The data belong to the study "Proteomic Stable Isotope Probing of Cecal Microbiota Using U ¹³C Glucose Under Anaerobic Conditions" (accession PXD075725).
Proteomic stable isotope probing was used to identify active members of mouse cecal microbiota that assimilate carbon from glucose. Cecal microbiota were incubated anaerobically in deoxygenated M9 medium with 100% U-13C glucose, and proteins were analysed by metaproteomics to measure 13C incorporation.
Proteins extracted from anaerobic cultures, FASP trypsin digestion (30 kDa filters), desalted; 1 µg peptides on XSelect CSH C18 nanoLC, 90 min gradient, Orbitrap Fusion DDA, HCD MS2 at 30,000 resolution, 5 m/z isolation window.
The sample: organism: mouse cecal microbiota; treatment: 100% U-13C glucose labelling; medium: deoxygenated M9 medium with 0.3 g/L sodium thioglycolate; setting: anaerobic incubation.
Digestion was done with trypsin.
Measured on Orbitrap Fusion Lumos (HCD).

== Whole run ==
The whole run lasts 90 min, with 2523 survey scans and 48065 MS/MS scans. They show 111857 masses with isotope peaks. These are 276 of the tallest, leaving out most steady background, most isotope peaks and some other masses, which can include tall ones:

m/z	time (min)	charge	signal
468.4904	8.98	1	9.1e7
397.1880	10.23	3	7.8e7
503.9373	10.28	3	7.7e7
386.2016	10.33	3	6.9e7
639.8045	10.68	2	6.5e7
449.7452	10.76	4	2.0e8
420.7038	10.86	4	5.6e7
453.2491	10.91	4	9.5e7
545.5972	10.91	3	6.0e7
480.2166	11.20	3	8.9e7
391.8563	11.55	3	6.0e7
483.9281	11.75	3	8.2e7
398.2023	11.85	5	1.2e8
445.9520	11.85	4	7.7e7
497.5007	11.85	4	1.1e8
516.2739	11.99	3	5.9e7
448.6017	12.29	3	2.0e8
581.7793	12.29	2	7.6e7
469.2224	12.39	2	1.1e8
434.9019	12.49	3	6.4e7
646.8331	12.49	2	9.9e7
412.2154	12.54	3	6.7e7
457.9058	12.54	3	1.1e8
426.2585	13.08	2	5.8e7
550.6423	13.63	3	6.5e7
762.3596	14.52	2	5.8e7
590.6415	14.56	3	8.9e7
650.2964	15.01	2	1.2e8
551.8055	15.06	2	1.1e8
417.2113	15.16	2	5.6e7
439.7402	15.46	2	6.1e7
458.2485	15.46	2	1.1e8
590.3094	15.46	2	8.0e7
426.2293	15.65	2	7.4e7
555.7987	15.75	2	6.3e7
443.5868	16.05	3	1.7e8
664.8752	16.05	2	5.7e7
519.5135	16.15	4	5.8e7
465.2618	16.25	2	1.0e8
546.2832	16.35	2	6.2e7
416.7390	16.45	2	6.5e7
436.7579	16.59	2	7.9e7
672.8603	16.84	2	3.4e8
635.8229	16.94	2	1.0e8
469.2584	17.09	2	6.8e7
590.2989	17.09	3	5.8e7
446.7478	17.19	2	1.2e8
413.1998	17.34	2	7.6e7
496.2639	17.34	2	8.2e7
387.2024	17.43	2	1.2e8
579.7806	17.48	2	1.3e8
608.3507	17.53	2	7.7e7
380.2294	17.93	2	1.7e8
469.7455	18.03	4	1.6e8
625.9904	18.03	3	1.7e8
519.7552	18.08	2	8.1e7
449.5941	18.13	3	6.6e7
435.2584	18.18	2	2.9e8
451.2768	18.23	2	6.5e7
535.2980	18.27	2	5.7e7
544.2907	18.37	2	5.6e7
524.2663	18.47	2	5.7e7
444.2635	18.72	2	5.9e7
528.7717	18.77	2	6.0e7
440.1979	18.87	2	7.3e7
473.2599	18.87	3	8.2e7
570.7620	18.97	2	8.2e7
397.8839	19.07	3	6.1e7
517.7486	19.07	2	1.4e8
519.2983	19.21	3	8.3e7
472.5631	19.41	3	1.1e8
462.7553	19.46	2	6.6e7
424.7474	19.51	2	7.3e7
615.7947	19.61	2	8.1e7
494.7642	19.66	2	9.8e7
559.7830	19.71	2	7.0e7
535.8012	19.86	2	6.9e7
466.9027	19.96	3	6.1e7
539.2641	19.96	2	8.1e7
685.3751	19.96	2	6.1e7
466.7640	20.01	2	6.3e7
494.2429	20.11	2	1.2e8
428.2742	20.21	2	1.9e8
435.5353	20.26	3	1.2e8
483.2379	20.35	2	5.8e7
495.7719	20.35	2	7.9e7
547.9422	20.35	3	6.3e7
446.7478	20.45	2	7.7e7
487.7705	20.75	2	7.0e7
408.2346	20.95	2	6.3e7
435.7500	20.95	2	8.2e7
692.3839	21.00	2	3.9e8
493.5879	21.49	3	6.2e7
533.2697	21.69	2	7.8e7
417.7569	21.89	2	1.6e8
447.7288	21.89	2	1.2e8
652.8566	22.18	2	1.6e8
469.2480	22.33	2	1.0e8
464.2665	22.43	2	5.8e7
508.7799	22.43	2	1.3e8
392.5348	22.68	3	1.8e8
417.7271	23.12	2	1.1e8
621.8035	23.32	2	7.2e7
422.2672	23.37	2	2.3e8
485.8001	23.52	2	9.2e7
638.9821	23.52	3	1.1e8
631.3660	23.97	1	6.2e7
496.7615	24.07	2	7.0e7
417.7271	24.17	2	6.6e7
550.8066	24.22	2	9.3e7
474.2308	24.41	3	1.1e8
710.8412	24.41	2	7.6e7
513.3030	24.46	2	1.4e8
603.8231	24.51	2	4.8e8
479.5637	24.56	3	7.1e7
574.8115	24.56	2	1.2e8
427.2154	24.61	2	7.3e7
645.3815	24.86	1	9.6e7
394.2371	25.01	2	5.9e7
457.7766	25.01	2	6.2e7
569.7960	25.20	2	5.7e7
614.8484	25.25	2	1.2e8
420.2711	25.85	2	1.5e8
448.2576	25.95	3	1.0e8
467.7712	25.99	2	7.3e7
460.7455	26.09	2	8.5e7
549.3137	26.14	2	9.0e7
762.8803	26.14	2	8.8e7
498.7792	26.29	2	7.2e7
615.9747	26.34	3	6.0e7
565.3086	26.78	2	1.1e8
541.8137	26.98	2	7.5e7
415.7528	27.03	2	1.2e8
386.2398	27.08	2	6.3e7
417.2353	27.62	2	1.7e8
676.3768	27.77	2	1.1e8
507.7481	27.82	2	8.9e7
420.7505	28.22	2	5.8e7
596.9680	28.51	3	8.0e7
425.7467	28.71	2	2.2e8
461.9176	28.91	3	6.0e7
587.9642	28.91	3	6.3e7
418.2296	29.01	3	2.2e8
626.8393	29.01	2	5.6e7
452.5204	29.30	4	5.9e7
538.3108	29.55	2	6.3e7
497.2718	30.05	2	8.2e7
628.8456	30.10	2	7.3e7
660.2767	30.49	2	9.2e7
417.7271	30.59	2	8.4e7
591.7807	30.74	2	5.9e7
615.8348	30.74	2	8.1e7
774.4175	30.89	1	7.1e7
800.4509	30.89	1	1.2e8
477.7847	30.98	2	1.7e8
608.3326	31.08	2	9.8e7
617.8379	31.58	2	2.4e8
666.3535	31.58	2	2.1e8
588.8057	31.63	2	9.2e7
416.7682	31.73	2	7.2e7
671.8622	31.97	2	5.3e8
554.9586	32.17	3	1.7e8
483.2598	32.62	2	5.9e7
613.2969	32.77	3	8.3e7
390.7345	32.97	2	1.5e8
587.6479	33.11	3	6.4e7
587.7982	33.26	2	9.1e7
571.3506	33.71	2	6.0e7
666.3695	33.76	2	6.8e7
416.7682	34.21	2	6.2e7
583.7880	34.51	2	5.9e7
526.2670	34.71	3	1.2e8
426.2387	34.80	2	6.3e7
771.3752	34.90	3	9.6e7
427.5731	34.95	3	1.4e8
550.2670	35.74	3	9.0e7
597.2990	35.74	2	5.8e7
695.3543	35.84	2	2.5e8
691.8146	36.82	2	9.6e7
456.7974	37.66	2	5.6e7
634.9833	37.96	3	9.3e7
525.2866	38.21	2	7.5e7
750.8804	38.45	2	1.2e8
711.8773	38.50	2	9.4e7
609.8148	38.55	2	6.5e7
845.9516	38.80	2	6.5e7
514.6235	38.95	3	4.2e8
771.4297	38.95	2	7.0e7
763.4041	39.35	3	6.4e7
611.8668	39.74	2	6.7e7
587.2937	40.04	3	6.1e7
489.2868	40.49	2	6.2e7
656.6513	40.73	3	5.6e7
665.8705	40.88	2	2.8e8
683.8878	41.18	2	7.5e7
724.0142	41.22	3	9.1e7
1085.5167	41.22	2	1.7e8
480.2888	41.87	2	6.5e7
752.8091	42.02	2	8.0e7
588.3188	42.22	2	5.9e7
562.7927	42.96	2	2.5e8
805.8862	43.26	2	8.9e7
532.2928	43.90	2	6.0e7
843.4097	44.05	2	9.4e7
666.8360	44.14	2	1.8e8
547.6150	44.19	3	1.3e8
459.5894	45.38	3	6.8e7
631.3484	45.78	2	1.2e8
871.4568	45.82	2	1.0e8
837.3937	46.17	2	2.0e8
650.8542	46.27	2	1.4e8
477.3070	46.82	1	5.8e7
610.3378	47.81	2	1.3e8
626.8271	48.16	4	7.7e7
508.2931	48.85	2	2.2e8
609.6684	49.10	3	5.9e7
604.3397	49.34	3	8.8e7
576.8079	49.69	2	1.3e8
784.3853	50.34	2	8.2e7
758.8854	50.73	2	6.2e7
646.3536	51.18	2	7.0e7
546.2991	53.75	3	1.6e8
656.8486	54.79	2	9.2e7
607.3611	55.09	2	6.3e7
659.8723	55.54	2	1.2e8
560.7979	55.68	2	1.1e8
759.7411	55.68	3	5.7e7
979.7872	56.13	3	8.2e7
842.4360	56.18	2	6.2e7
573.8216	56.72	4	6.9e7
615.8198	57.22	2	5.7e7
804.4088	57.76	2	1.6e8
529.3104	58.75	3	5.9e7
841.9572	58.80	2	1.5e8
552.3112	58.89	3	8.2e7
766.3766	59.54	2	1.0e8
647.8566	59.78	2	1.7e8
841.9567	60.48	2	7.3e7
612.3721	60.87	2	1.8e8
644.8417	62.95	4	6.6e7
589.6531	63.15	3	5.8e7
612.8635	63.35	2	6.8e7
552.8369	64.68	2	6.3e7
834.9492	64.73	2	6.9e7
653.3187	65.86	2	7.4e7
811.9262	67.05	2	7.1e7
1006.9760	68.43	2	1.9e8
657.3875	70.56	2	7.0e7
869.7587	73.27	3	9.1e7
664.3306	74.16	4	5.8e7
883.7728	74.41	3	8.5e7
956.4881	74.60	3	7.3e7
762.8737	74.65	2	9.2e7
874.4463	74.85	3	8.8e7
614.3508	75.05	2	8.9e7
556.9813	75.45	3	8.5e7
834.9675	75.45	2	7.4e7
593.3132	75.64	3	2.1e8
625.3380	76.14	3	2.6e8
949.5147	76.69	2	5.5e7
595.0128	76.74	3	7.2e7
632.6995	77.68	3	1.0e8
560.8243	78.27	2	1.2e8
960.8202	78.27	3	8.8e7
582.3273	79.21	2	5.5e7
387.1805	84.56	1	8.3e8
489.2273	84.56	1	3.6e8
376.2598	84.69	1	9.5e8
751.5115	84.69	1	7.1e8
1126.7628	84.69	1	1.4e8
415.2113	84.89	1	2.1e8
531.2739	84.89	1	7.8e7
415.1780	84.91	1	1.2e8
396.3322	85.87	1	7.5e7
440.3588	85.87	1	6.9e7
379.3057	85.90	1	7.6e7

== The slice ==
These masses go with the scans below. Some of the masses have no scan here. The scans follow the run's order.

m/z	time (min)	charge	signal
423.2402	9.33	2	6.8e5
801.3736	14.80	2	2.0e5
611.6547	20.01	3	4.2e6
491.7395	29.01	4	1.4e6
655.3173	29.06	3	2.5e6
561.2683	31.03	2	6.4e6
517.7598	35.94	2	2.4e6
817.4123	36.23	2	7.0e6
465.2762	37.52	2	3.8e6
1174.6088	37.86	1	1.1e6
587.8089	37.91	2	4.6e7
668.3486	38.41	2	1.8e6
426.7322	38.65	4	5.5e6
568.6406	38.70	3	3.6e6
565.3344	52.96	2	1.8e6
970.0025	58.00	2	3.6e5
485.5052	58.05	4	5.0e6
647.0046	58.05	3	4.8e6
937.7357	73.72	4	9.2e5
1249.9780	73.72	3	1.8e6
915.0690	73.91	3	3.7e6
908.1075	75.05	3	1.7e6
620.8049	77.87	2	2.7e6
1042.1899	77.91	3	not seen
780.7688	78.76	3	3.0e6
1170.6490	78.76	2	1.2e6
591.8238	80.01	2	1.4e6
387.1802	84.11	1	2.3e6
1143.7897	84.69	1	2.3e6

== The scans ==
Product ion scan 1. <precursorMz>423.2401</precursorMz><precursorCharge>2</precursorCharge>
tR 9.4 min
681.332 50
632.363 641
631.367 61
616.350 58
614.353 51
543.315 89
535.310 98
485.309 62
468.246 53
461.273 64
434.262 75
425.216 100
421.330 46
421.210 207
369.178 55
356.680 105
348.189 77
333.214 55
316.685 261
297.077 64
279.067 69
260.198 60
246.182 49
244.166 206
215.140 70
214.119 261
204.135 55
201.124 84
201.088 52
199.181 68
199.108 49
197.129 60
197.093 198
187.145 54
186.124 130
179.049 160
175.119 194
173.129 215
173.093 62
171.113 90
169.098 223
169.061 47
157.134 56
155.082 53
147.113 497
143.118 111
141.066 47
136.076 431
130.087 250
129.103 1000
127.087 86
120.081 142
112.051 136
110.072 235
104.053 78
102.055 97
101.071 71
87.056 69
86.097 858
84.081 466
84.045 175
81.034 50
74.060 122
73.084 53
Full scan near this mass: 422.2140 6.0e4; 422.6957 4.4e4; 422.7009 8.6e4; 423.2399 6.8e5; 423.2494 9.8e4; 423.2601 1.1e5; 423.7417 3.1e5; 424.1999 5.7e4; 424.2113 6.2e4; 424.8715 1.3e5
Match: VNPTTSVK (prob. 95%)
Fragment ions:
| m/z | ion |
|---|---|
| 74.060 | immonium T |
| 84.081 | immonium K-NH3 |
| 87.056 | immonium N |
| 129.103 | y(1)-H2O |
| 130.087 | y(1)-NH3 |
| 147.113 | y(1) |
| 186.124 | a(2) |
| 197.093 | b(2)-NH3 |
| 214.119 | b(2) |
| 246.182 | y(2) |
| 316.685 | y(6)++ |
| 333.214 | y(3) |
| 434.262 | y(4) |
| 535.310 | y(5) |
| 614.353 | y(6)-H2O |
| 632.363 | y(6) |

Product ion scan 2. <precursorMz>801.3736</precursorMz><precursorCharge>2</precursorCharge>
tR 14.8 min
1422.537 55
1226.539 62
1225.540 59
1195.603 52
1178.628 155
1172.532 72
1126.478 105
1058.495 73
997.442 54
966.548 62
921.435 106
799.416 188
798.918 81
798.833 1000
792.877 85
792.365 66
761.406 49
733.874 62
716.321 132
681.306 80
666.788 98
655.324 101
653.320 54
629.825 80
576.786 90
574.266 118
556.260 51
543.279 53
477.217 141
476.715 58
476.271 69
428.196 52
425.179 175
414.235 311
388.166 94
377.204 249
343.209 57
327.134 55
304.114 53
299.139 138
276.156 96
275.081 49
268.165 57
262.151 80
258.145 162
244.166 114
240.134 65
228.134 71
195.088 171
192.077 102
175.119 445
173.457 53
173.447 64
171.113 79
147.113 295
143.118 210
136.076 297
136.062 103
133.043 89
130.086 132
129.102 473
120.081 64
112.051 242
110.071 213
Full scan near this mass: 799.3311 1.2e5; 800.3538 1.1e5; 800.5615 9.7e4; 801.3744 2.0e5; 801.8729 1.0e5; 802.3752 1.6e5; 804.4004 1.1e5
Match: GIVC(cam)NHC(cam)GVEVTEK (prob. 99%)
Fragment ions:
| m/z | ion |
|---|---|
| 110.071 | immonium H |
| 129.102 | y(1)-H2O |
| 130.086 | y(1)-NH3 |
| 133.043 | immonium C(cam) |
| 143.118 | a(2) |
| 147.113 | y(1) |
| 171.113 | b(2) |
| 258.145 | y(2)-H2O |
| 276.156 | y(2) |
| 377.204 | y(3) |
| 476.271 | y(4) |
| 666.788 | y(11)++ |
| 716.321 | y(12)++ |
| 761.406 | y(7) |
| 792.365 | precursor-H2O++ |
| 921.435 | y(8) |
| 997.442 | b(9) |
| 1058.495 | y(9) |
| 1126.478 | b(10) |
| 1172.532 | y(10) |
| 1225.540 | b(11) |
| 1226.539 | b(11) 13C |

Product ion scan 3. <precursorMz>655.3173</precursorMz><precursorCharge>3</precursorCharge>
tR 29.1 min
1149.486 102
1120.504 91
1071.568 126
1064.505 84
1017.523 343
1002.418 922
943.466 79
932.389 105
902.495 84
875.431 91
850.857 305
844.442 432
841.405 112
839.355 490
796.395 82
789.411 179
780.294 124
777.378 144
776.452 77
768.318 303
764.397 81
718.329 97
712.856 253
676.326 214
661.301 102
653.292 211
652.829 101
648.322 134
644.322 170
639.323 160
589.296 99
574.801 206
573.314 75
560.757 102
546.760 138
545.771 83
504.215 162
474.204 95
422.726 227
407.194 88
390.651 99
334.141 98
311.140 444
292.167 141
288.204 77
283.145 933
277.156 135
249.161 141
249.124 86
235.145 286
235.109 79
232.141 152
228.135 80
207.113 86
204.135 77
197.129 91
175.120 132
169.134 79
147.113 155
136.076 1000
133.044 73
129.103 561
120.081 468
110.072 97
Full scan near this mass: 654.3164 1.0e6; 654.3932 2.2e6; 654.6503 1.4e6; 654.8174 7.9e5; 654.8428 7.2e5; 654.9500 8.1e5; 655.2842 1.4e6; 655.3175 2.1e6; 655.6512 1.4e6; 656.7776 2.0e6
Match: MMHENHIGGIPVVDTEGK (prob. 90%)
Fragment ions:
| m/z | ion |
|---|---|
| 110.072 | immonium H |
| 129.103 | y(1)-H2O |
| 147.113 | y(1) |
| 204.135 | y(2) |
| 390.651 | b(6)++ |
| 422.726 | y(8)++ |
| 504.215 | b(9)++ |
| 560.757 | b(10)++ |
| 648.322 | y(6) |
| 780.294 | b(6) |
| 844.442 | y(8) |
| 932.389 | b(8)-H2O |
| 1071.568 | y(11) |
| 1120.504 | b(10) |

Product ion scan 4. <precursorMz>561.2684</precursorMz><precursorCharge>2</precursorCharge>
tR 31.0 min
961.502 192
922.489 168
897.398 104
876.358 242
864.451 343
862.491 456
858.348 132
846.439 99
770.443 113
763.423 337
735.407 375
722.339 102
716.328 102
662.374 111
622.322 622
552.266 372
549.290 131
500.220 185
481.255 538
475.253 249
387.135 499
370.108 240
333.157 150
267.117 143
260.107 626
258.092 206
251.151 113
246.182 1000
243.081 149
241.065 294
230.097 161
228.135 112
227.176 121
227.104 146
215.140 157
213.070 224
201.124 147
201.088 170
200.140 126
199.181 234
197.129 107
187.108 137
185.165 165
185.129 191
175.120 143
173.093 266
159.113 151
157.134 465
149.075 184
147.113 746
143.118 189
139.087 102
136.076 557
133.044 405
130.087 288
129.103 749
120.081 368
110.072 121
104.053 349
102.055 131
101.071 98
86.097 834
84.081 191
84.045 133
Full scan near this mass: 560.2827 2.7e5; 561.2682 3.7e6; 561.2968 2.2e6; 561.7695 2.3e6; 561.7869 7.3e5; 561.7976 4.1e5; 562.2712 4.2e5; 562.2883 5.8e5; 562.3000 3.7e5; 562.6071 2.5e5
Match: C(cam)PELFNDVK (prob. 99%)
Fragment ions:
| m/z | ion |
|---|---|
| 84.045 | immonium E-H2O |
| 84.081 | immonium K-NH3 |
| 86.097 | immonium L/I |
| 102.055 | immonium E |
| 120.081 | immonium F |
| 129.103 | y(1)-H2O |
| 130.087 | y(1)-NH3 |
| 133.044 | a(1) |
| 147.113 | y(1) |
| 227.104 | internal PE |
| 230.097 | a(2) |
| 246.182 | y(2) |
| 258.092 | b(2) |
| 387.135 | b(3) |
| 475.253 | y(4) |
| 481.255 | y(8)++ |
| 500.220 | b(4) |
| 552.266 | precursor-H2O++ |
| 622.322 | y(5) |
| 716.328 | internal PELFND |
| 735.407 | y(6) |
| 846.439 | y(7)-H2O |
| 858.348 | b(7)-H2O |
| 864.451 | y(7) |
| 876.358 | b(7) |
| 961.502 | y(8) |

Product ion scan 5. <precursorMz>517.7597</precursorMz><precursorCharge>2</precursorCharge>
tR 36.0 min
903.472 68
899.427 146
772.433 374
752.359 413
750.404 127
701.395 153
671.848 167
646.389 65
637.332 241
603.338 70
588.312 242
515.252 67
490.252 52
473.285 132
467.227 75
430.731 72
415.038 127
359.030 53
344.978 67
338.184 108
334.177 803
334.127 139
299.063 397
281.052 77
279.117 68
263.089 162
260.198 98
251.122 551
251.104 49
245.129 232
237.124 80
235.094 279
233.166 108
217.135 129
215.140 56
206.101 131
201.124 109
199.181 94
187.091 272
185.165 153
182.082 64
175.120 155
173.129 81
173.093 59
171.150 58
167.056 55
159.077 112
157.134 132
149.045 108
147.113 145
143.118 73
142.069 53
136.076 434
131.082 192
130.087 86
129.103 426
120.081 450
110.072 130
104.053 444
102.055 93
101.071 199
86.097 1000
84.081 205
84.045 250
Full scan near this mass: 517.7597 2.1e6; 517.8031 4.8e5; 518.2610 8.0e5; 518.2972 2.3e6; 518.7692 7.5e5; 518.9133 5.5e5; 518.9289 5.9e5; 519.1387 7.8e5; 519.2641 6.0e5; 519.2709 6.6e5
Match: MMAIDALNR (prob. 99%)
Fragment ions:
| m/z | ion |
|---|---|
| 86.097 | immonium L/I |
| 104.053 | immonium M |
| 175.120 | y(1) |
| 235.094 | a(2) |
| 263.089 | b(2) |
| 334.127 | b(3) |
| 473.285 | y(4) |
| 588.312 | y(5) |
| 701.395 | y(6) |
| 772.433 | y(7) |
| 903.472 | y(8) |

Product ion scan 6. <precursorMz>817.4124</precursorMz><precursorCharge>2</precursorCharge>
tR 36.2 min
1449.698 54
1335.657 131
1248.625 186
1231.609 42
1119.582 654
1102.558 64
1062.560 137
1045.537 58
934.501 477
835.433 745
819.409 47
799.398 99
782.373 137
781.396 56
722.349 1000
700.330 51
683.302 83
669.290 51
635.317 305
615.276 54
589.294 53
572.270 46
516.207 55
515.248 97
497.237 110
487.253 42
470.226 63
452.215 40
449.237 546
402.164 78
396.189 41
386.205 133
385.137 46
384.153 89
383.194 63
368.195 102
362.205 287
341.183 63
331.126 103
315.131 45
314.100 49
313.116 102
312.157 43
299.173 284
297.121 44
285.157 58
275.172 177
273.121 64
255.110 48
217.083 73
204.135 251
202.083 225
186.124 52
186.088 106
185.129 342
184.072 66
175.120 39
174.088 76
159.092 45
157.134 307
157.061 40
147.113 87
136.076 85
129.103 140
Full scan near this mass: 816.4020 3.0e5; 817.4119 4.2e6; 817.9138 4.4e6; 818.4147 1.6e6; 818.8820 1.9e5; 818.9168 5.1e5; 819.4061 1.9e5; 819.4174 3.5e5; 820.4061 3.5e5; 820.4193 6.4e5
Match: LANSEGQVISWSSAGK (prob. 99%)
Fragment ions:
| m/z | ion |
|---|---|
| 129.103 | y(1)-H2O |
| 147.113 | y(1) |
| 157.134 | a(2) |
| 159.092 | immonium W |
| 174.088 | internal NS-CO |
| 184.072 | internal NS-H2O |
| 185.129 | b(2) |
| 186.088 | internal AN |
| 186.124 | y(2)-H2O |
| 202.083 | internal NS |
| 204.135 | y(2) |
| 217.083 | internal SE |
| 255.110 | internal ANS-H2O |
| 273.121 | internal ANS |
| 275.172 | y(3) |
| 285.157 | internal GQV |
| 297.121 | internal EGQ-H2O |
| 299.173 | b(3) |
| 313.116 | internal NSE-H2O |
| 315.131 | internal EGQ |
| 331.126 | internal NSE |
| 362.205 | y(4) |
| 368.195 | b(4)-H2O |
| 386.205 | b(4) |
| 402.164 | internal ANSE |
| 449.237 | y(5) |
| 487.253 | a(5) |
| 497.237 | b(5)-H2O |
| 515.248 | b(5) |
| 572.270 | b(6) |
| 635.317 | y(6) |
| 683.302 | b(7)-NH3 |
| 700.330 | b(7) |
| 722.349 | y(7) |
| 782.373 | b(8)-NH3 |
| 799.398 | b(8) |
| 835.433 | y(8) |
| 934.501 | y(9) |
| 1045.537 | y(10)-NH3 |
| 1062.560 | y(10) |
| 1102.558 | y(11)-NH3 |
| 1119.582 | y(11) |
| 1231.609 | y(12)-NH3 |
| 1248.625 | y(12) |
| 1335.657 | y(13) |
| 1449.698 | y(14) |

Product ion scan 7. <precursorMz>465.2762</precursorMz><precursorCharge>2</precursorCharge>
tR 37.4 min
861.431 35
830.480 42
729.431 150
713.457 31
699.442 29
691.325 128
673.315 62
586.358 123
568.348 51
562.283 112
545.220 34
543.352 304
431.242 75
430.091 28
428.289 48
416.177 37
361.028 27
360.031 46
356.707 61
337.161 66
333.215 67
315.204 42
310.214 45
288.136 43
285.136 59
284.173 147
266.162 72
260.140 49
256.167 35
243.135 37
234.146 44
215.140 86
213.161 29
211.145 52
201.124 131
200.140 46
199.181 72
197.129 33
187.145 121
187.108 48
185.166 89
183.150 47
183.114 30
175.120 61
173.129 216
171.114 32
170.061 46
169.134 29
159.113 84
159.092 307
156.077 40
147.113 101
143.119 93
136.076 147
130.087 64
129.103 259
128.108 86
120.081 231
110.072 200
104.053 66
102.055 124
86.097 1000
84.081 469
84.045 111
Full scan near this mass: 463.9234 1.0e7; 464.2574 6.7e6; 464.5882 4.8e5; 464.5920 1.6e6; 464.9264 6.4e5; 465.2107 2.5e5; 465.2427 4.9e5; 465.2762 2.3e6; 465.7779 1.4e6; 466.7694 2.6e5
Match: VTWPIVSK (prob. 99%)
Fragment ions:
| m/z | ion |
|---|---|
| 84.081 | immonium K-NH3 |
| 86.097 | immonium L/I |
| 129.103 | y(1)-H2O |
| 130.087 | y(1)-NH3 |
| 147.113 | y(1) |
| 159.092 | immonium W |
| 159.113 | internal VS-CO |
| 173.129 | a(2) |
| 183.114 | b(2)-H2O |
| 183.150 | internal PI-CO |
| 185.166 | internal IV-CO |
| 187.108 | internal VS |
| 201.124 | b(2) |
| 211.145 | internal PI |
| 213.161 | internal IV |
| 215.140 | y(4)-NH3++ |
| 234.146 | y(2) |
| 260.140 | internal TW-CO |
| 288.136 | internal TW |
| 310.214 | internal PIV |
| 315.204 | y(3)-H2O |
| 333.215 | y(3) |
| 356.707 | y(6)-NH3++ |
| 428.289 | y(4)-H2O |
| 543.352 | y(5) |
| 729.431 | y(6) |
| 830.480 | y(7) |
Probably co-isolated: KSVLTGLEMFHK (3+, m/z 463.92): y(2) 284.173, y(3) 431.242, y(4) 562.283, b(6) 586.358, y(5) 691.325, b(7) 699.442, y(7) 861.431

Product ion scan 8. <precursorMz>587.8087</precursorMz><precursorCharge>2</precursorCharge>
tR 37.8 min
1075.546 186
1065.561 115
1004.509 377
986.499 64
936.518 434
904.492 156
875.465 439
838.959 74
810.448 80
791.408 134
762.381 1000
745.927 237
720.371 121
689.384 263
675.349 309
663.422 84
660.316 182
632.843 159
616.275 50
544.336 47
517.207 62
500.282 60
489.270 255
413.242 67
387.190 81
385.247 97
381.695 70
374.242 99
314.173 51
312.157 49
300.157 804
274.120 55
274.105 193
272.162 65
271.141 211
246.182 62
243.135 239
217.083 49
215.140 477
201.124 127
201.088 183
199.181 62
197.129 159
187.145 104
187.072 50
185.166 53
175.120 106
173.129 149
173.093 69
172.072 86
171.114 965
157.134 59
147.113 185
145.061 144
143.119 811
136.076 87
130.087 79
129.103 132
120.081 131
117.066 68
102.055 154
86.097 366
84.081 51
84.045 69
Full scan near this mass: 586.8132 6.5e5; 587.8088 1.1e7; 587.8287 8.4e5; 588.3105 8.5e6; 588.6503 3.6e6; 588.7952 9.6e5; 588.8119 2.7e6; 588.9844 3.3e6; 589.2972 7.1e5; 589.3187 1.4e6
Match: VAEISWDQVK (prob. 99%)
Fragment ions:
| m/z | ion |
|---|---|
| 84.045 | immonium E-H2O |
| 84.081 | immonium K-NH3 |
| 86.097 | immonium L/I |
| 102.055 | immonium E |
| 129.103 | y(1)-H2O |
| 130.087 | y(1)-NH3 |
| 143.119 | a(2) |
| 147.113 | y(1) |
| 171.114 | b(2) |
| 173.093 | internal AE-CO |
| 173.129 | internal IS-CO |
| 201.088 | internal AE |
| 201.124 | internal IS |
| 215.140 | internal EI-CO |
| 243.135 | internal EI |
| 246.182 | y(2) |
| 272.162 | a(3) |
| 274.120 | internal SW |
| 300.157 | b(3) |
| 314.173 | internal AEI |
| 374.242 | y(3) |
| 381.695 | y(6)++ |
| 385.247 | a(4) |
| 413.242 | b(4) |
| 489.270 | y(4) |
| 517.207 | internal SWDQ |
| 675.349 | y(5) |
| 762.381 | y(6) |
| 875.465 | y(7) |
| 986.499 | y(8)-H2O |
| 1004.509 | y(8) |
| 1075.546 | y(9) |

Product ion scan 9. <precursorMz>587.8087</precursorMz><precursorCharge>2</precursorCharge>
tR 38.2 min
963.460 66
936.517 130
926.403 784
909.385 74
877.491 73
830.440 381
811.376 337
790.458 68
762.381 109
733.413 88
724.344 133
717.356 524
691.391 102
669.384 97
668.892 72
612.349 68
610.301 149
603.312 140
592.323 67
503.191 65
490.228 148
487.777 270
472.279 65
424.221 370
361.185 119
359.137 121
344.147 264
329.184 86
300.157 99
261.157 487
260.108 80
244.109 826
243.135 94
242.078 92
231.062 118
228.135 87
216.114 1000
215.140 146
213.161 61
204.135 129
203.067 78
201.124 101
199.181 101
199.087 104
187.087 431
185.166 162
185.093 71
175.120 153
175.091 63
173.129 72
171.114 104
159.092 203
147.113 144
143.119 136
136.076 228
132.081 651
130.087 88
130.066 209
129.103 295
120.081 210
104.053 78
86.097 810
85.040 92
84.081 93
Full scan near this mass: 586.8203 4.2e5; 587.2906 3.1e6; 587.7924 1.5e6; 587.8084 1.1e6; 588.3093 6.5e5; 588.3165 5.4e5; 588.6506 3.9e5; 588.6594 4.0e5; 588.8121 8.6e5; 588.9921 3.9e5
The same precursor as scan 8 and at about the same time. The peaks in common include that scan's b(2), b(3), y(1) and y(6).
Match: VAEISWDQVK (prob. 90%)
Fragment ions:
| m/z | ion |
|---|---|
| 84.081 | immonium K-NH3 |
| 86.097 | immonium L/I |
| 129.103 | y(1)-H2O |
| 130.087 | y(1)-NH3 |
| 143.119 | a(2) |
| 147.113 | y(1) |
| 159.092 | immonium W |
| 171.114 | b(2) |
| 300.157 | b(3) |
| 762.381 | y(6) |

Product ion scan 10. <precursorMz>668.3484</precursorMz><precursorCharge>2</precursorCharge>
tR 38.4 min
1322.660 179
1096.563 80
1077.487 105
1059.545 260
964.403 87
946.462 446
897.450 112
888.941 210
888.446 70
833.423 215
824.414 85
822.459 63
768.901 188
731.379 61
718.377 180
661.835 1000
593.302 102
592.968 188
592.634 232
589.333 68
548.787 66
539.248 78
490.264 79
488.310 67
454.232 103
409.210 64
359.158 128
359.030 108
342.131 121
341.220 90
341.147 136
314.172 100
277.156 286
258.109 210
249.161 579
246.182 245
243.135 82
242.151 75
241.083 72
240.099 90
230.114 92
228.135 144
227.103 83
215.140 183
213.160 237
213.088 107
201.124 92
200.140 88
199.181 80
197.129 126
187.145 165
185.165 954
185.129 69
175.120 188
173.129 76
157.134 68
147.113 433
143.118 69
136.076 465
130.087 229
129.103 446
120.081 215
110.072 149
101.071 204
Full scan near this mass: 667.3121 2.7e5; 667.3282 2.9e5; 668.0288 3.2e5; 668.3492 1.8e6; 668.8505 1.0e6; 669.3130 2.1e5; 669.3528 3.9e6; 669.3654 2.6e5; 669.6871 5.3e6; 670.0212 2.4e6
Match: IYIGGNEVLSDR (prob. 99%)
Fragment ions:
| m/z | ion |
|---|---|
| 136.076 | immonium Y |
| 175.120 | y(1) |
| 228.135 | internal IGG |
| 249.161 | a(2) |
| 277.156 | b(2) |
| 490.264 | y(4) |
| 589.333 | y(5) |
| 718.377 | y(6) |
| 946.462 | y(9) |
| 1059.545 | y(10) |

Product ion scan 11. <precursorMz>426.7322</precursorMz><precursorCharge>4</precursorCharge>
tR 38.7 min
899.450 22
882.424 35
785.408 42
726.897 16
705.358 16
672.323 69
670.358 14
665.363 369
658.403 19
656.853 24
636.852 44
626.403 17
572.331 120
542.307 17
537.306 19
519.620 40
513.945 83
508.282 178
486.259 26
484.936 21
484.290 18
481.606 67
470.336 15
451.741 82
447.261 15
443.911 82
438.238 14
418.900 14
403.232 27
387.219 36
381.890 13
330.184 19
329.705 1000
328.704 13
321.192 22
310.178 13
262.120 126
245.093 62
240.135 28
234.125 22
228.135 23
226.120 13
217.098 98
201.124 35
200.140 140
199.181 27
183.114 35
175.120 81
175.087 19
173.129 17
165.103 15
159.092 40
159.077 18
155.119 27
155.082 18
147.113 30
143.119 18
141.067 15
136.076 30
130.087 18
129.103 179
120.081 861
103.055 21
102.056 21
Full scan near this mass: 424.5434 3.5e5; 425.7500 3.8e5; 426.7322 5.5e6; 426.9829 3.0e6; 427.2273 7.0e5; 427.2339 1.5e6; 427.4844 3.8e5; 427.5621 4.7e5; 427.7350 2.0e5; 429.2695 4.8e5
Match: FNIGEKLEDVRVER (prob. 99%)
Fragment ions:
| m/z | ion |
|---|---|
| 102.056 | immonium E |
| 120.081 | immonium F |
| 175.120 | y(1) |
| 200.140 | internal NI-CO |
| 228.135 | internal NI |
| 234.125 | a(2) |
| 245.093 | b(2)-NH3 |
| 262.120 | b(2) |
| 321.192 | y(5)-NH3++ |
| 329.705 | y(5)++ |
| 381.890 | y(9)+++ |
| 387.219 | y(6)++ |
| 403.232 | y(3) |
| 443.911 | y(11)+++ |
| 451.741 | y(7)++ |
| 481.606 | y(12)+++ |
| 484.290 | internal VRVE |
| 486.259 | internal KLED |
| 508.282 | y(8)++ |
| 519.620 | y(13)+++ |
| 542.307 | y(4)-NH3 |
| 572.331 | y(9)++ |
| 636.852 | y(10)++ |
| 656.853 | y(11)-NH3++ |
| 658.403 | y(5) |
| 665.363 | y(11)++ |

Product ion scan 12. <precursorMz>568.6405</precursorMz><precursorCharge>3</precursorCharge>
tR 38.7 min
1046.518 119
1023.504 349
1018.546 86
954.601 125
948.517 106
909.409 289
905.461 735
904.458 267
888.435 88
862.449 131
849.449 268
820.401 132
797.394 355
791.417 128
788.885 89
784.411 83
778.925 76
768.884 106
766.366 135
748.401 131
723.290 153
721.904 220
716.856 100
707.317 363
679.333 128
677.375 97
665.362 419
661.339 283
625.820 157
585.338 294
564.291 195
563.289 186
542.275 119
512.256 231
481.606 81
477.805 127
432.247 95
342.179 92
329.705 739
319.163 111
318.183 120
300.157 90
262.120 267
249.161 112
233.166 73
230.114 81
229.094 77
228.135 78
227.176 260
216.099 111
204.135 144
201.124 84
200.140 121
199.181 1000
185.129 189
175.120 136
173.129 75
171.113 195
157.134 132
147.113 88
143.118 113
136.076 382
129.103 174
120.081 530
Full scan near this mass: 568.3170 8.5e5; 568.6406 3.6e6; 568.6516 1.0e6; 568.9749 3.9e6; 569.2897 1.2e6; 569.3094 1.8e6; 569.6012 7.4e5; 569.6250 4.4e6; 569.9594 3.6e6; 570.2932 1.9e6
Same neutral mass as scan 11, in a different charge state and at about the same time. The peaks in common include scan 11's b(2), y(1), y(5)++, y(11)++ and y(12)+++.
Match: FNIGEKLEDVRVER (prob. 90%)
Fragment ions:
| m/z | ion |
|---|---|
| 120.081 | immonium F |
| 175.120 | y(1) |
| 262.120 | b(2) |
| 300.157 | internal IGE |
| 329.705 | y(5)++ |
| 481.606 | y(12)+++ |
| 564.291 | b(10)-H2O++ |
| 665.362 | y(11)++ |
| 721.904 | y(12)++ |
| 778.925 | y(13)++ |
| 1046.518 | b(9) |
Probably co-isolated: IGSQANIGSLSHGFYR (3+, m/z 569.62): b(2) 171.113, y(4) 542.275, y(5) 679.333, y(6) 766.366, y(9) 1023.504

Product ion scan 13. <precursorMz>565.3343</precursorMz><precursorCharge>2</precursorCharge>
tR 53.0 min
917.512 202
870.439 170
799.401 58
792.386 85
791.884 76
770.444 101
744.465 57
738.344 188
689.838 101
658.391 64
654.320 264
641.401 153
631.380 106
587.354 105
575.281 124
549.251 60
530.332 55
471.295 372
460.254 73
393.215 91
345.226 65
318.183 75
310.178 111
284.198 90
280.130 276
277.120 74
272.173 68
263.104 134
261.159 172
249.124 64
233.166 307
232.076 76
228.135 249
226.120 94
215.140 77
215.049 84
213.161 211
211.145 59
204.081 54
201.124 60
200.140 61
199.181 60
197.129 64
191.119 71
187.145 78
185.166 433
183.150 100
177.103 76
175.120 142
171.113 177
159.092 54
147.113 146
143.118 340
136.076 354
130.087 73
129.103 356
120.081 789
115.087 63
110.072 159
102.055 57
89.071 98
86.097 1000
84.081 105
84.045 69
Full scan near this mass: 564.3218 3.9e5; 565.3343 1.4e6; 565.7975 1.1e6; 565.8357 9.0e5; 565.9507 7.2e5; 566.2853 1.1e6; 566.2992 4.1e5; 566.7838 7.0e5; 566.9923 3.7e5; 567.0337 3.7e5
Match: VLFEGIPLNK (prob. 99%)
Fragment ions:
| m/z | ion |
|---|---|
| 84.045 | immonium E-H2O |
| 84.081 | immonium K-NH3 |
| 86.097 | immonium L/I |
| 102.055 | immonium E |
| 120.081 | immonium F |
| 129.103 | y(1)-H2O |
| 130.087 | y(1)-NH3 |
| 147.113 | y(1) |
| 185.166 | a(2) |
| 213.161 | b(2) |
| 261.159 | y(2) |
| 471.295 | y(4) |
| 641.401 | y(6) |
| 770.444 | y(7) |
| 917.512 | y(8) |

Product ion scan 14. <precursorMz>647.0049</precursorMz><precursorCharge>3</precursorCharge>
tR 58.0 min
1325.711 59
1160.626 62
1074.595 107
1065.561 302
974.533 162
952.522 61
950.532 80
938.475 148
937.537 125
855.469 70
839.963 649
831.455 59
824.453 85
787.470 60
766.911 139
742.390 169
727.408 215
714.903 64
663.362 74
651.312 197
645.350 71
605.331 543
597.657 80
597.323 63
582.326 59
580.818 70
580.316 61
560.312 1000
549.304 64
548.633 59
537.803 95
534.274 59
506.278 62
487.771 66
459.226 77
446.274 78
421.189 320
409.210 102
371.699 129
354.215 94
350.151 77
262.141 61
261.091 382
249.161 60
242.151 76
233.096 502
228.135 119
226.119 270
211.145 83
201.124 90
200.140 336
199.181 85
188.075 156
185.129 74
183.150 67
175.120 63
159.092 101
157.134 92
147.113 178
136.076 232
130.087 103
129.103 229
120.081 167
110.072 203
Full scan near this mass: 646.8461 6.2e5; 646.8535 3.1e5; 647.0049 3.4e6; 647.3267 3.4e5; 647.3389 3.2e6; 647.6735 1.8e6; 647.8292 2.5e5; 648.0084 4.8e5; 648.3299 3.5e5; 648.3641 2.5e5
Match: MEPQKLDELLHPVFDK (prob. 99%)
Fragment ions:
| m/z | ion |
|---|---|
| 110.072 | immonium H |
| 120.081 | immonium F |
| 129.103 | y(1)-H2O |
| 130.087 | y(1)-NH3 |
| 147.113 | y(1) |
| 233.096 | a(2) |
| 261.091 | b(2) |
| 262.141 | y(2) |
| 354.215 | internal PQK |
| 371.699 | y(6)++ |
| 409.210 | y(3) |
| 459.226 | internal PVFD |
| 549.304 | y(9)++ |
| 560.312 | y(14)+++ |
| 582.326 | internal PQKLD |
| 605.331 | y(5) |
| 663.362 | y(11)++ |
| 727.408 | y(12)++ |
| 742.390 | y(6) |
| 831.455 | y(14)-NH3++ |
| 839.963 | y(14)++ |
| 855.469 | y(7) |
| 1325.711 | y(11) |
Probably co-isolated: NIDYDLIITGR (2+, m/z 646.85): y(1) 175.120, b(2) 228.135, y(4) 446.274, y(7) 787.470, y(8) 950.532, y(9) 1065.561

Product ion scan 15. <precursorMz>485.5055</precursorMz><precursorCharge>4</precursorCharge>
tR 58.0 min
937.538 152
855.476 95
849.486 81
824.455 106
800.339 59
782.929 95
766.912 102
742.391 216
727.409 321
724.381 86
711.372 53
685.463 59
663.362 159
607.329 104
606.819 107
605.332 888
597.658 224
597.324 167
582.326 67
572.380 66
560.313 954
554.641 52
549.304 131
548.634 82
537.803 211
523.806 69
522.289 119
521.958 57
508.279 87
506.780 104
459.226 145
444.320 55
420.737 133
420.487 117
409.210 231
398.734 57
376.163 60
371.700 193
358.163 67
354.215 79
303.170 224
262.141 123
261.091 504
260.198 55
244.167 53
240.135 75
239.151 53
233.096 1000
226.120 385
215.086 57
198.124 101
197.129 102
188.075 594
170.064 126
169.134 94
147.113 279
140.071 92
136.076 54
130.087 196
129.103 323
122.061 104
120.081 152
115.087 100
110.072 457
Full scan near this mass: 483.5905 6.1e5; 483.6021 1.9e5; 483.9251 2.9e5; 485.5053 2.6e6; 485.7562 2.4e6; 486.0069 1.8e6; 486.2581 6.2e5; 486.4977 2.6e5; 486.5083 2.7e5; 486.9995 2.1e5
Same neutral mass as scan 14, at another charge and at about the same time. Shared peaks include that scan's y(5), y(6), y(6)++, y(7), y(9)++, y(11)++, y(12)++ and y(14)+++.
Match: MEPQKLDELLHPVFDK (prob. 99%)
Fragment ions:
| m/z | ion |
|---|---|
| 110.072 | immonium H |
| 120.081 | immonium F |
| 129.103 | y(1)-H2O |
| 130.087 | y(1)-NH3 |
| 147.113 | y(1) |
| 169.134 | internal PV-CO |
| 197.129 | internal PV |
| 198.124 | internal PQ-CO |
| 226.120 | internal PQ |
| 233.096 | a(2) |
| 261.091 | b(2) |
| 262.141 | y(2) |
| 303.170 | y(5)++ |
| 354.215 | internal PQK |
| 358.163 | internal LDE |
| 371.700 | y(6)++ |
| 409.210 | y(3) |
| 420.487 | y(14)++++ |
| 420.737 | y(14)++++ 13C |
| 459.226 | internal PVFD |
| 508.279 | y(4) |
| 549.304 | y(9)++ |
| 560.313 | y(14)+++ |
| 582.326 | internal PQKLD |
| 605.332 | y(5) |
| 606.819 | y(10)++ |
| 663.362 | y(11)++ |
| 711.372 | internal PQKLDE |
| 724.381 | y(6)-H2O |
| 727.409 | y(12)++ |
| 742.391 | y(6) |
| 782.929 | y(13)-NH3++ |
| 855.476 | y(7) |

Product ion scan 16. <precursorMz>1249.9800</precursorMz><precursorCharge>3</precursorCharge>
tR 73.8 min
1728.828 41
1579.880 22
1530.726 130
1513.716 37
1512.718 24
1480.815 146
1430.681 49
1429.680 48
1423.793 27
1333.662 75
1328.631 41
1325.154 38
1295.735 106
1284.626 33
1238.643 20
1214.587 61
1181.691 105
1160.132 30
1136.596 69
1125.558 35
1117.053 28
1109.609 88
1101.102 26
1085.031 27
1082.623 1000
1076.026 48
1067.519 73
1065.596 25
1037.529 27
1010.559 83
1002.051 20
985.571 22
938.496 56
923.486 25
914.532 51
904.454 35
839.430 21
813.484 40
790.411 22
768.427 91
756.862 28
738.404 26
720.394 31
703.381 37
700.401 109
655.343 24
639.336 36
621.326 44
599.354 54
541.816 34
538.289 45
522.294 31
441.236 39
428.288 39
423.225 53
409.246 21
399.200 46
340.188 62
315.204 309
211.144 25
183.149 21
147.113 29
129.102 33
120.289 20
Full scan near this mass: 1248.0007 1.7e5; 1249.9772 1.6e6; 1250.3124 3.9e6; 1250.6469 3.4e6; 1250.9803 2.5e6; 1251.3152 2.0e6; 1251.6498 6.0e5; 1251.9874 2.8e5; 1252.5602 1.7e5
Match: KLGEFQSNYFNTTPTPLETVGQNVPATITGNIPAK (prob. 99%)
Fragment ions:
| m/z | ion |
|---|---|
| 129.102 | y(1)-H2O |
| 147.113 | y(1) |
| 183.149 | internal PL-CO |
| 211.144 | internal PL |
| 315.204 | y(3) |
| 340.188 | internal PLE |
| 399.200 | internal VGQN |
| 409.246 | internal PTPL |
| 428.288 | y(4) |
| 441.236 | internal TPLE |
| 538.289 | internal PTPLE |
| 541.816 | y(11)++ |
| 599.354 | y(6) |
| 639.336 | internal PTPLET |
| 700.401 | y(7) |
| 703.381 | b(6) |
| 756.862 | b(13)-H2O++ |
| 790.411 | b(7) |
| 813.484 | y(8) |
| 904.454 | b(8) |
| 914.532 | y(9) |
| 985.571 | y(10) |
| 1002.051 | y(20)-NH3++ |
| 1010.559 | y(20)++ |
| 1065.596 | y(11)-NH3 |
| 1067.519 | b(9) |
| 1076.026 | b(19)-H2O++ |
| 1082.623 | y(11) |
| 1085.031 | b(19)++ |
| 1101.102 | y(22)-NH3++ |
| 1109.609 | y(22)++ |
| 1125.558 | b(20)-H2O++ |
| 1160.132 | y(23)++ |
| 1181.691 | y(12) |
| 1214.587 | b(10) |
| 1295.735 | y(13) |
| 1325.154 | b(24)-NH3++ |
| 1328.631 | b(11) |
| 1333.662 | b(24)++ |
| 1423.793 | y(14) |
| 1429.680 | b(12) |
| 1430.681 | b(12) 13C |
| 1480.815 | y(15) |
| 1512.718 | b(13)-H2O |
| 1513.716 | b(13)-H2O 13C |
| 1530.726 | b(13) |
| 1579.880 | y(16) |
| 1728.828 | b(15) |

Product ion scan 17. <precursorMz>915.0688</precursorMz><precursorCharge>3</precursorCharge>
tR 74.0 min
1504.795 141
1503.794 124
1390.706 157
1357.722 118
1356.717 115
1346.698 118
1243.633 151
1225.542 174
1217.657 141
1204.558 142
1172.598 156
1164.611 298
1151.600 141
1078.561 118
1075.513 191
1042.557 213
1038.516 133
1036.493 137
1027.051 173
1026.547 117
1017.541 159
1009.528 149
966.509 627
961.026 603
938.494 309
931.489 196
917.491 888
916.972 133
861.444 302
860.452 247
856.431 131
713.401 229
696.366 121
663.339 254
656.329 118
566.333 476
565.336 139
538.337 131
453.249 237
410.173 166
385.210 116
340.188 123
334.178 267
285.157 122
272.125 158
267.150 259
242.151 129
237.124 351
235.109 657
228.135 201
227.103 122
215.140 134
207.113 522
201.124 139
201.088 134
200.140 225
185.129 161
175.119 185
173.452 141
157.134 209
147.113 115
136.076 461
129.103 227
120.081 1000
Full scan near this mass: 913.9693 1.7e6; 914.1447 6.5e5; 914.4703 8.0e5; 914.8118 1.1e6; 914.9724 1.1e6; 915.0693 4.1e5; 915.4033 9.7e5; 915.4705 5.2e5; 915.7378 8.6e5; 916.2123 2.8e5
Match: FFDIGNDHYYYDDFANDEIITR (prob. 60%) or something unlisted (prob. 40%)
Fragment ions:
| m/z | ion |
|---|---|
| 120.081 | immonium F |
| 136.076 | immonium Y |
| 175.119 | y(1) |
| 267.150 | a(2) |
| 410.173 | b(3) |
| 860.452 | y(7) |
| 931.489 | y(8) |
| 1078.561 | y(9) |

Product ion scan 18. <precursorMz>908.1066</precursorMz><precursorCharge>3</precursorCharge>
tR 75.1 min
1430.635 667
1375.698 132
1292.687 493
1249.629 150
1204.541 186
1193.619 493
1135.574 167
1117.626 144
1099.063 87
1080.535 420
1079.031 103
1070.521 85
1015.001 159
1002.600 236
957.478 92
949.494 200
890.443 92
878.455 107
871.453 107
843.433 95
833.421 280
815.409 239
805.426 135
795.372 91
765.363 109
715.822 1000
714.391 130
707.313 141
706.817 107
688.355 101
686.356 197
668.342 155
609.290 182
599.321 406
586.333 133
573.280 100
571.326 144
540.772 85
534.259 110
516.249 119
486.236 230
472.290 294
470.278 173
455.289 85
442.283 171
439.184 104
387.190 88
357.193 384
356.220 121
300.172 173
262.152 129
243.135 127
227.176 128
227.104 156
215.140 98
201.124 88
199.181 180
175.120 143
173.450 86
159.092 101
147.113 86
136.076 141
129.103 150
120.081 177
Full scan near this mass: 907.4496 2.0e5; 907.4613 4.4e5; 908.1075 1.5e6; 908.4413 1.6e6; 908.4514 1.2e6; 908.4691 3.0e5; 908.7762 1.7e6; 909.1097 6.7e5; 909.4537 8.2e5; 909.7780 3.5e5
Match: AGMSLPHALAMLVPESC(cam)NEQNPLSR (prob. 99%)
Fragment ions:
| m/z | ion |
|---|---|
| 175.120 | y(1) |
| 201.124 | internal SL |
| 227.104 | internal PE |
| 262.152 | y(2) |
| 472.290 | y(4) |
| 540.772 | b(11)++ |
| 586.333 | y(5) |
| 706.817 | y(12)-H2O++ |
| 707.313 | y(12)-NH3++ |
| 714.391 | y(6) |
| 715.822 | y(12)++ |
| 843.433 | y(7) |
| 878.455 | b(9) |
| 949.494 | b(10) |
| 957.478 | y(8) |
| 1015.001 | y(18)++ |
| 1080.535 | b(11) |
| 1193.619 | b(12) |
| 1204.541 | y(10) |
| 1292.687 | b(13) |
| 1430.635 | y(12) |

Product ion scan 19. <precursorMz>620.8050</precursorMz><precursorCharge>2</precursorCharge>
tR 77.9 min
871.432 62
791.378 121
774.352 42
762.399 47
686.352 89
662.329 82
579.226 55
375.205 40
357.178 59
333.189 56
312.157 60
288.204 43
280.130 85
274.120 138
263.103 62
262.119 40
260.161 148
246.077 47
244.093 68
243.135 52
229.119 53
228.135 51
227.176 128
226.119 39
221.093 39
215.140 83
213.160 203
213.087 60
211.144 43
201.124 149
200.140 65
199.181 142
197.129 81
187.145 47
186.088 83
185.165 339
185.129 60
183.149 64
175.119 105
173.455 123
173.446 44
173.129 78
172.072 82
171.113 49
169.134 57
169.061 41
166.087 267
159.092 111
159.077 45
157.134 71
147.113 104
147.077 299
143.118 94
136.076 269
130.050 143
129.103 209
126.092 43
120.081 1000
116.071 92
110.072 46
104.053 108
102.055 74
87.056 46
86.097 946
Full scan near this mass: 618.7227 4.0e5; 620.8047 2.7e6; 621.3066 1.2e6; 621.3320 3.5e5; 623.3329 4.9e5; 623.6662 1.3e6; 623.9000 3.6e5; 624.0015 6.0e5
Match: VLFGMNELGNF (prob. 80%) or something unlisted (prob. 20%)
Fragment ions:
| m/z | ion |
|---|---|
| 86.097 | immonium L/I |
| 87.056 | immonium N |
| 102.055 | immonium E |
| 104.053 | immonium M |
| 120.081 | immonium F |
| 143.118 | internal LG-CO |
| 166.087 | y(1) |
| 171.113 | internal LG |
| 172.072 | internal GN |
| 185.165 | a(2) |
| 213.160 | b(2) |
| 215.140 | internal EL-CO |
| 243.135 | internal EL |
| 244.093 | internal NE |
| 262.119 | y(2)-H2O |
| 263.103 | y(2)-NH3 |
| 280.130 | y(2) |
| 357.178 | internal NEL |
| 662.329 | b(6) |
| 774.352 | b(7)-NH3 |
| 791.378 | b(7) |

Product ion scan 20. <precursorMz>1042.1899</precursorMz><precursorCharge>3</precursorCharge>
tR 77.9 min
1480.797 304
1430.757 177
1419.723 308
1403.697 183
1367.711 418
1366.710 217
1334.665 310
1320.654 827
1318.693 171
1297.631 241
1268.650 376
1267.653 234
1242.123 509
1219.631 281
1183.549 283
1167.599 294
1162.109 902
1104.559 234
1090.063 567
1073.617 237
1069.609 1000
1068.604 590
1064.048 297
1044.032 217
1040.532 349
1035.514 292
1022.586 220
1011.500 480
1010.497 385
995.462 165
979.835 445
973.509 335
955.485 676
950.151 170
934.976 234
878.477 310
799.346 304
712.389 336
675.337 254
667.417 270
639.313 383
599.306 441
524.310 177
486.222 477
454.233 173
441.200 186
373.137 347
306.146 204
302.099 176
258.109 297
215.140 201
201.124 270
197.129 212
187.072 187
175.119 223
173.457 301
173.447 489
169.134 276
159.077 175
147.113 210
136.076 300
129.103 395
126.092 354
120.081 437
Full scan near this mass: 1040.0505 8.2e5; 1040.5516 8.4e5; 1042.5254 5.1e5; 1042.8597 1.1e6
Match: GEAPVGQC(cam)PVGGPSVAAAIGEIMGVAAEEGGRK isolated at M+3 (prob. 90%)
Fragment ions:
| m/z | ion |
|---|---|
| 129.103 | y(1)-H2O |
| 147.113 | y(1) |
| 159.077 | a(2) |
| 187.072 | b(2) |
| 258.109 | b(3) |
| 373.137 | internal EEGG |
| 454.233 | b(5) |
| 639.313 | b(7) |
| 675.337 | y(6) |
| 799.346 | b(8) |
| 955.485 | y(30)+++ |
| 973.509 | y(10) |
| 995.462 | b(10) |
| 1035.514 | precursor-NH3+++ |
| 1064.048 | y(23)++ |
| 1104.559 | y(11) |
| 1162.109 | y(25)++ |
| 1242.123 | y(26)++ |
| 1297.631 | y(27)-NH3++ |
| 1334.665 | y(28)++ |
| 1403.697 | y(14) |

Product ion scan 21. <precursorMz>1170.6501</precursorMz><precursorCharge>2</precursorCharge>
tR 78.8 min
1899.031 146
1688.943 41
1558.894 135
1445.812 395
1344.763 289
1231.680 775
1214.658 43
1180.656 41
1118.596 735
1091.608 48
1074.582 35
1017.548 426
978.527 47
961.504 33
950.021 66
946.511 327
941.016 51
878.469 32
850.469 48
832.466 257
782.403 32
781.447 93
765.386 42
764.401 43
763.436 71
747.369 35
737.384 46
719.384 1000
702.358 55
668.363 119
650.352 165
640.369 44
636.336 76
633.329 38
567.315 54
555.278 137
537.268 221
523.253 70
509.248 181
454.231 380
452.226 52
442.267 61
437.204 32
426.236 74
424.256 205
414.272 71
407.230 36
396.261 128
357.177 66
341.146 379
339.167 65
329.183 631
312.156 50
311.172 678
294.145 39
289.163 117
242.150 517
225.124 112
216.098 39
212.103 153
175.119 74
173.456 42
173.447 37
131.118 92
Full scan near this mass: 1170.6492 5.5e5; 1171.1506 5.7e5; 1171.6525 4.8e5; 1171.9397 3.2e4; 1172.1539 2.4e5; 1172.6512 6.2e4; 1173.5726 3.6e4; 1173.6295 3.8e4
Match: LQSLPNELTILTANLPLGYNR (prob. 99%)
Fragment ions:
| m/z | ion |
|---|---|
| 175.119 | y(1) |
| 212.103 | internal PN |
| 216.098 | internal QS |
| 225.124 | b(2)-NH3 |
| 242.150 | b(2) |
| 289.163 | y(2) |
| 311.172 | b(3)-H2O |
| 312.156 | b(3)-NH3 |
| 329.183 | b(3) |
| 339.167 | internal NEL-H2O |
| 341.146 | internal PNE |
| 357.177 | internal NEL |
| 414.272 | a(4) |
| 424.256 | b(4)-H2O |
| 426.236 | internal QSLP |
| 442.267 | b(4) |
| 452.226 | y(3) |
| 454.231 | internal LPNE |
| 509.248 | y(4) |
| 555.278 | internal PNELT |
| 636.336 | b(6)-NH3 |
| 668.363 | internal PNELTI |
| 702.358 | y(6)-NH3 |
| 719.384 | y(6) |
| 764.401 | b(7)-H2O |
| 765.386 | b(7)-NH3 |
| 782.403 | b(7) |
| 832.466 | y(7) |
| 878.469 | b(8)-NH3 |
| 941.016 | y(17)-H2O++ |
| 946.511 | y(8) |
| 950.021 | y(17)++ |
| 978.527 | b(9)-H2O |
| 1017.548 | y(9) |
| 1091.608 | b(10)-H2O |
| 1118.596 | y(10) |
| 1214.658 | y(11)-NH3 |
| 1231.680 | y(11) |
| 1344.763 | y(12) |
| 1445.812 | y(13) |
| 1558.894 | y(14) |
| 1899.031 | y(17) |

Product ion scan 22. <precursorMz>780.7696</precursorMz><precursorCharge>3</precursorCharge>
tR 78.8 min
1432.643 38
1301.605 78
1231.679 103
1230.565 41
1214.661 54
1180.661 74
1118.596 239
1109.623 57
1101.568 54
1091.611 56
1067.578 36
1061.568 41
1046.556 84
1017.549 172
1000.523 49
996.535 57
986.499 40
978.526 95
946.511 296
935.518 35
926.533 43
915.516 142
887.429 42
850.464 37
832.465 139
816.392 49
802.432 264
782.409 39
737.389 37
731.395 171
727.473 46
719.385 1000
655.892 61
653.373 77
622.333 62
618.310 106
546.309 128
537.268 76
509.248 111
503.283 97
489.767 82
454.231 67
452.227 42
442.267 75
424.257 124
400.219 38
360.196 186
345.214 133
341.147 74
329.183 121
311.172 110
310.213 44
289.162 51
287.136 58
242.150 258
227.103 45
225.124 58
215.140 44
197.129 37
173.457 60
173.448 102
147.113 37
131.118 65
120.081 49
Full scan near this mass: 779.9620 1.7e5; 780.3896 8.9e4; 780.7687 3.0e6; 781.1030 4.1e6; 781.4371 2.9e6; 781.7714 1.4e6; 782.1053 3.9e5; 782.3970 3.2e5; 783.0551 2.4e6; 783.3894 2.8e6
Same neutral mass as scan 21, in a different charge state and at about the same time. Shared peaks include scan 21's y(3), y(4), y(6), y(7), y(8), y(9), y(10) and y(11).
Match: LQSLPNELTILTANLPLGYNR (prob. 99%)
Fragment ions:
| m/z | ion |
|---|---|
| 197.129 | internal LT-H2O |
| 215.140 | internal LT |
| 225.124 | b(2)-NH3 |
| 242.150 | b(2) |
| 287.136 | internal TAN |
| 289.162 | y(2) |
| 311.172 | b(3)-H2O |
| 329.183 | b(3) |
| 341.147 | internal PNE |
| 360.196 | y(6)++ |
| 400.219 | internal LTAN |
| 424.257 | b(4)-H2O |
| 442.267 | b(4) |
| 452.227 | y(3) |
| 454.231 | internal LPNE |
| 509.248 | y(4) |
| 622.333 | y(5) |
| 719.385 | y(6) |
| 782.409 | b(7) |
| 832.465 | y(7) |
| 946.511 | y(8) |
| 978.526 | b(9)-H2O |
| 996.535 | b(9) |
| 1000.523 | y(9)-NH3 |
| 1017.549 | y(9) |
| 1091.611 | b(10)-H2O |
| 1101.568 | y(10)-NH3 |
| 1109.623 | b(10) |
| 1118.596 | y(10) |
| 1214.661 | y(11)-NH3 |
| 1231.679 | y(11) |

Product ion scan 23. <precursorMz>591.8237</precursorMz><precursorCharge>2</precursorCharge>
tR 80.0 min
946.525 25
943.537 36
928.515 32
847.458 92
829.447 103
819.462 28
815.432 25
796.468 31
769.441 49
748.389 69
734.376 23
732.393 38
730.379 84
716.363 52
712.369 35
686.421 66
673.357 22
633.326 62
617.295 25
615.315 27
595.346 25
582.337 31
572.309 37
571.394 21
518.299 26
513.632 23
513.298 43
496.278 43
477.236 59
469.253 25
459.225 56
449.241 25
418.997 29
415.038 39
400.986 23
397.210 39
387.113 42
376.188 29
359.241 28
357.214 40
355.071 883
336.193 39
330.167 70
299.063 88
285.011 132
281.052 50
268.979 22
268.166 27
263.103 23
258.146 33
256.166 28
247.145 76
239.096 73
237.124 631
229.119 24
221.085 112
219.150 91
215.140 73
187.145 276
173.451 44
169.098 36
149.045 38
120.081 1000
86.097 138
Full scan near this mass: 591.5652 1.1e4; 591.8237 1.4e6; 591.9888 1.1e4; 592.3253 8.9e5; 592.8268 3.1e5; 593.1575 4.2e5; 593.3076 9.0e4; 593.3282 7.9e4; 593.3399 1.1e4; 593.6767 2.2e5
Match: TIDFLTGVVFA (prob. 99%)
Fragment ions:
| m/z | ion |
|---|---|
| 86.097 | immonium L/I |
| 120.081 | immonium F |
| 187.145 | a(2) |
| 215.140 | b(2) |
| 219.150 | internal VF-CO |
| 229.119 | internal ID |
| 237.124 | y(2) |
| 247.145 | internal VF |
| 256.166 | internal GVV |
| 258.146 | internal TGV |
| 263.103 | internal DF |
| 330.167 | b(3) |
| 336.193 | y(3) |
| 357.214 | internal TGVV |
| 376.188 | internal IDF |
| 449.241 | a(4) |
| 459.225 | b(4)-H2O |
| 477.236 | b(4) |
| 572.309 | b(5)-H2O |
| 673.357 | b(6)-H2O |
| 730.379 | b(7)-H2O |
| 748.389 | b(7) |
| 819.462 | a(8) |
| 829.447 | b(8)-H2O |
| 847.458 | b(8) |
| 928.515 | b(9)-H2O |
| 946.525 | b(9) |

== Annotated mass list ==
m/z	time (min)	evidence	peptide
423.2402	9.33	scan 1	VNPTTSVK
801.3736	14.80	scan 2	GIVC(cam)NHC(cam)GVEVTEK
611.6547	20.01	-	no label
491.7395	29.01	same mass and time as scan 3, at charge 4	MMHENHIGGIPVVDTEGK
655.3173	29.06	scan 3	MMHENHIGGIPVVDTEGK
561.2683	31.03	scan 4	C(cam)PELFNDVK
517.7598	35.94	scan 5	MMAIDALNR
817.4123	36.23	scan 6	LANSEGQVISWSSAGK
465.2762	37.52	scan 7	VTWPIVSK
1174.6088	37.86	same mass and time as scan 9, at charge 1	VAEISWDQVK
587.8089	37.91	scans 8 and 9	VAEISWDQVK
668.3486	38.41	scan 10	IYIGGNEVLSDR
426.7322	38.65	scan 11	FNIGEKLEDVRVER
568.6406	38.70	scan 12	FNIGEKLEDVRVER
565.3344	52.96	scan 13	VLFEGIPLNK
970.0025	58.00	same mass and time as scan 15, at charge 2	MEPQKLDELLHPVFDK
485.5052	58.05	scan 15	MEPQKLDELLHPVFDK
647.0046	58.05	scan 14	MEPQKLDELLHPVFDK
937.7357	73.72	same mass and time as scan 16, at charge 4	KLGEFQSNYFNTTPTPLETVGQNVPATITGNIPAK
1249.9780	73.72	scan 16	KLGEFQSNYFNTTPTPLETVGQNVPATITGNIPAK
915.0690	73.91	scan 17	FFDIGNDHYYYDDFANDEIITR (uncertain)
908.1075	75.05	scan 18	AGMSLPHALAMLVPESC(cam)NEQNPLSR
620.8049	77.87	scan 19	VLFGMNELGNF (uncertain)
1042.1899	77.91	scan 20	GEAPVGQC(cam)PVGGPSVAAAIGEIMGVAAEEGGRK isolated at M+3
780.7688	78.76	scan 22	LQSLPNELTILTANLPLGYNR
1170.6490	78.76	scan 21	LQSLPNELTILTANLPLGYNR
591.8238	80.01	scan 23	TIDFLTGVVFA
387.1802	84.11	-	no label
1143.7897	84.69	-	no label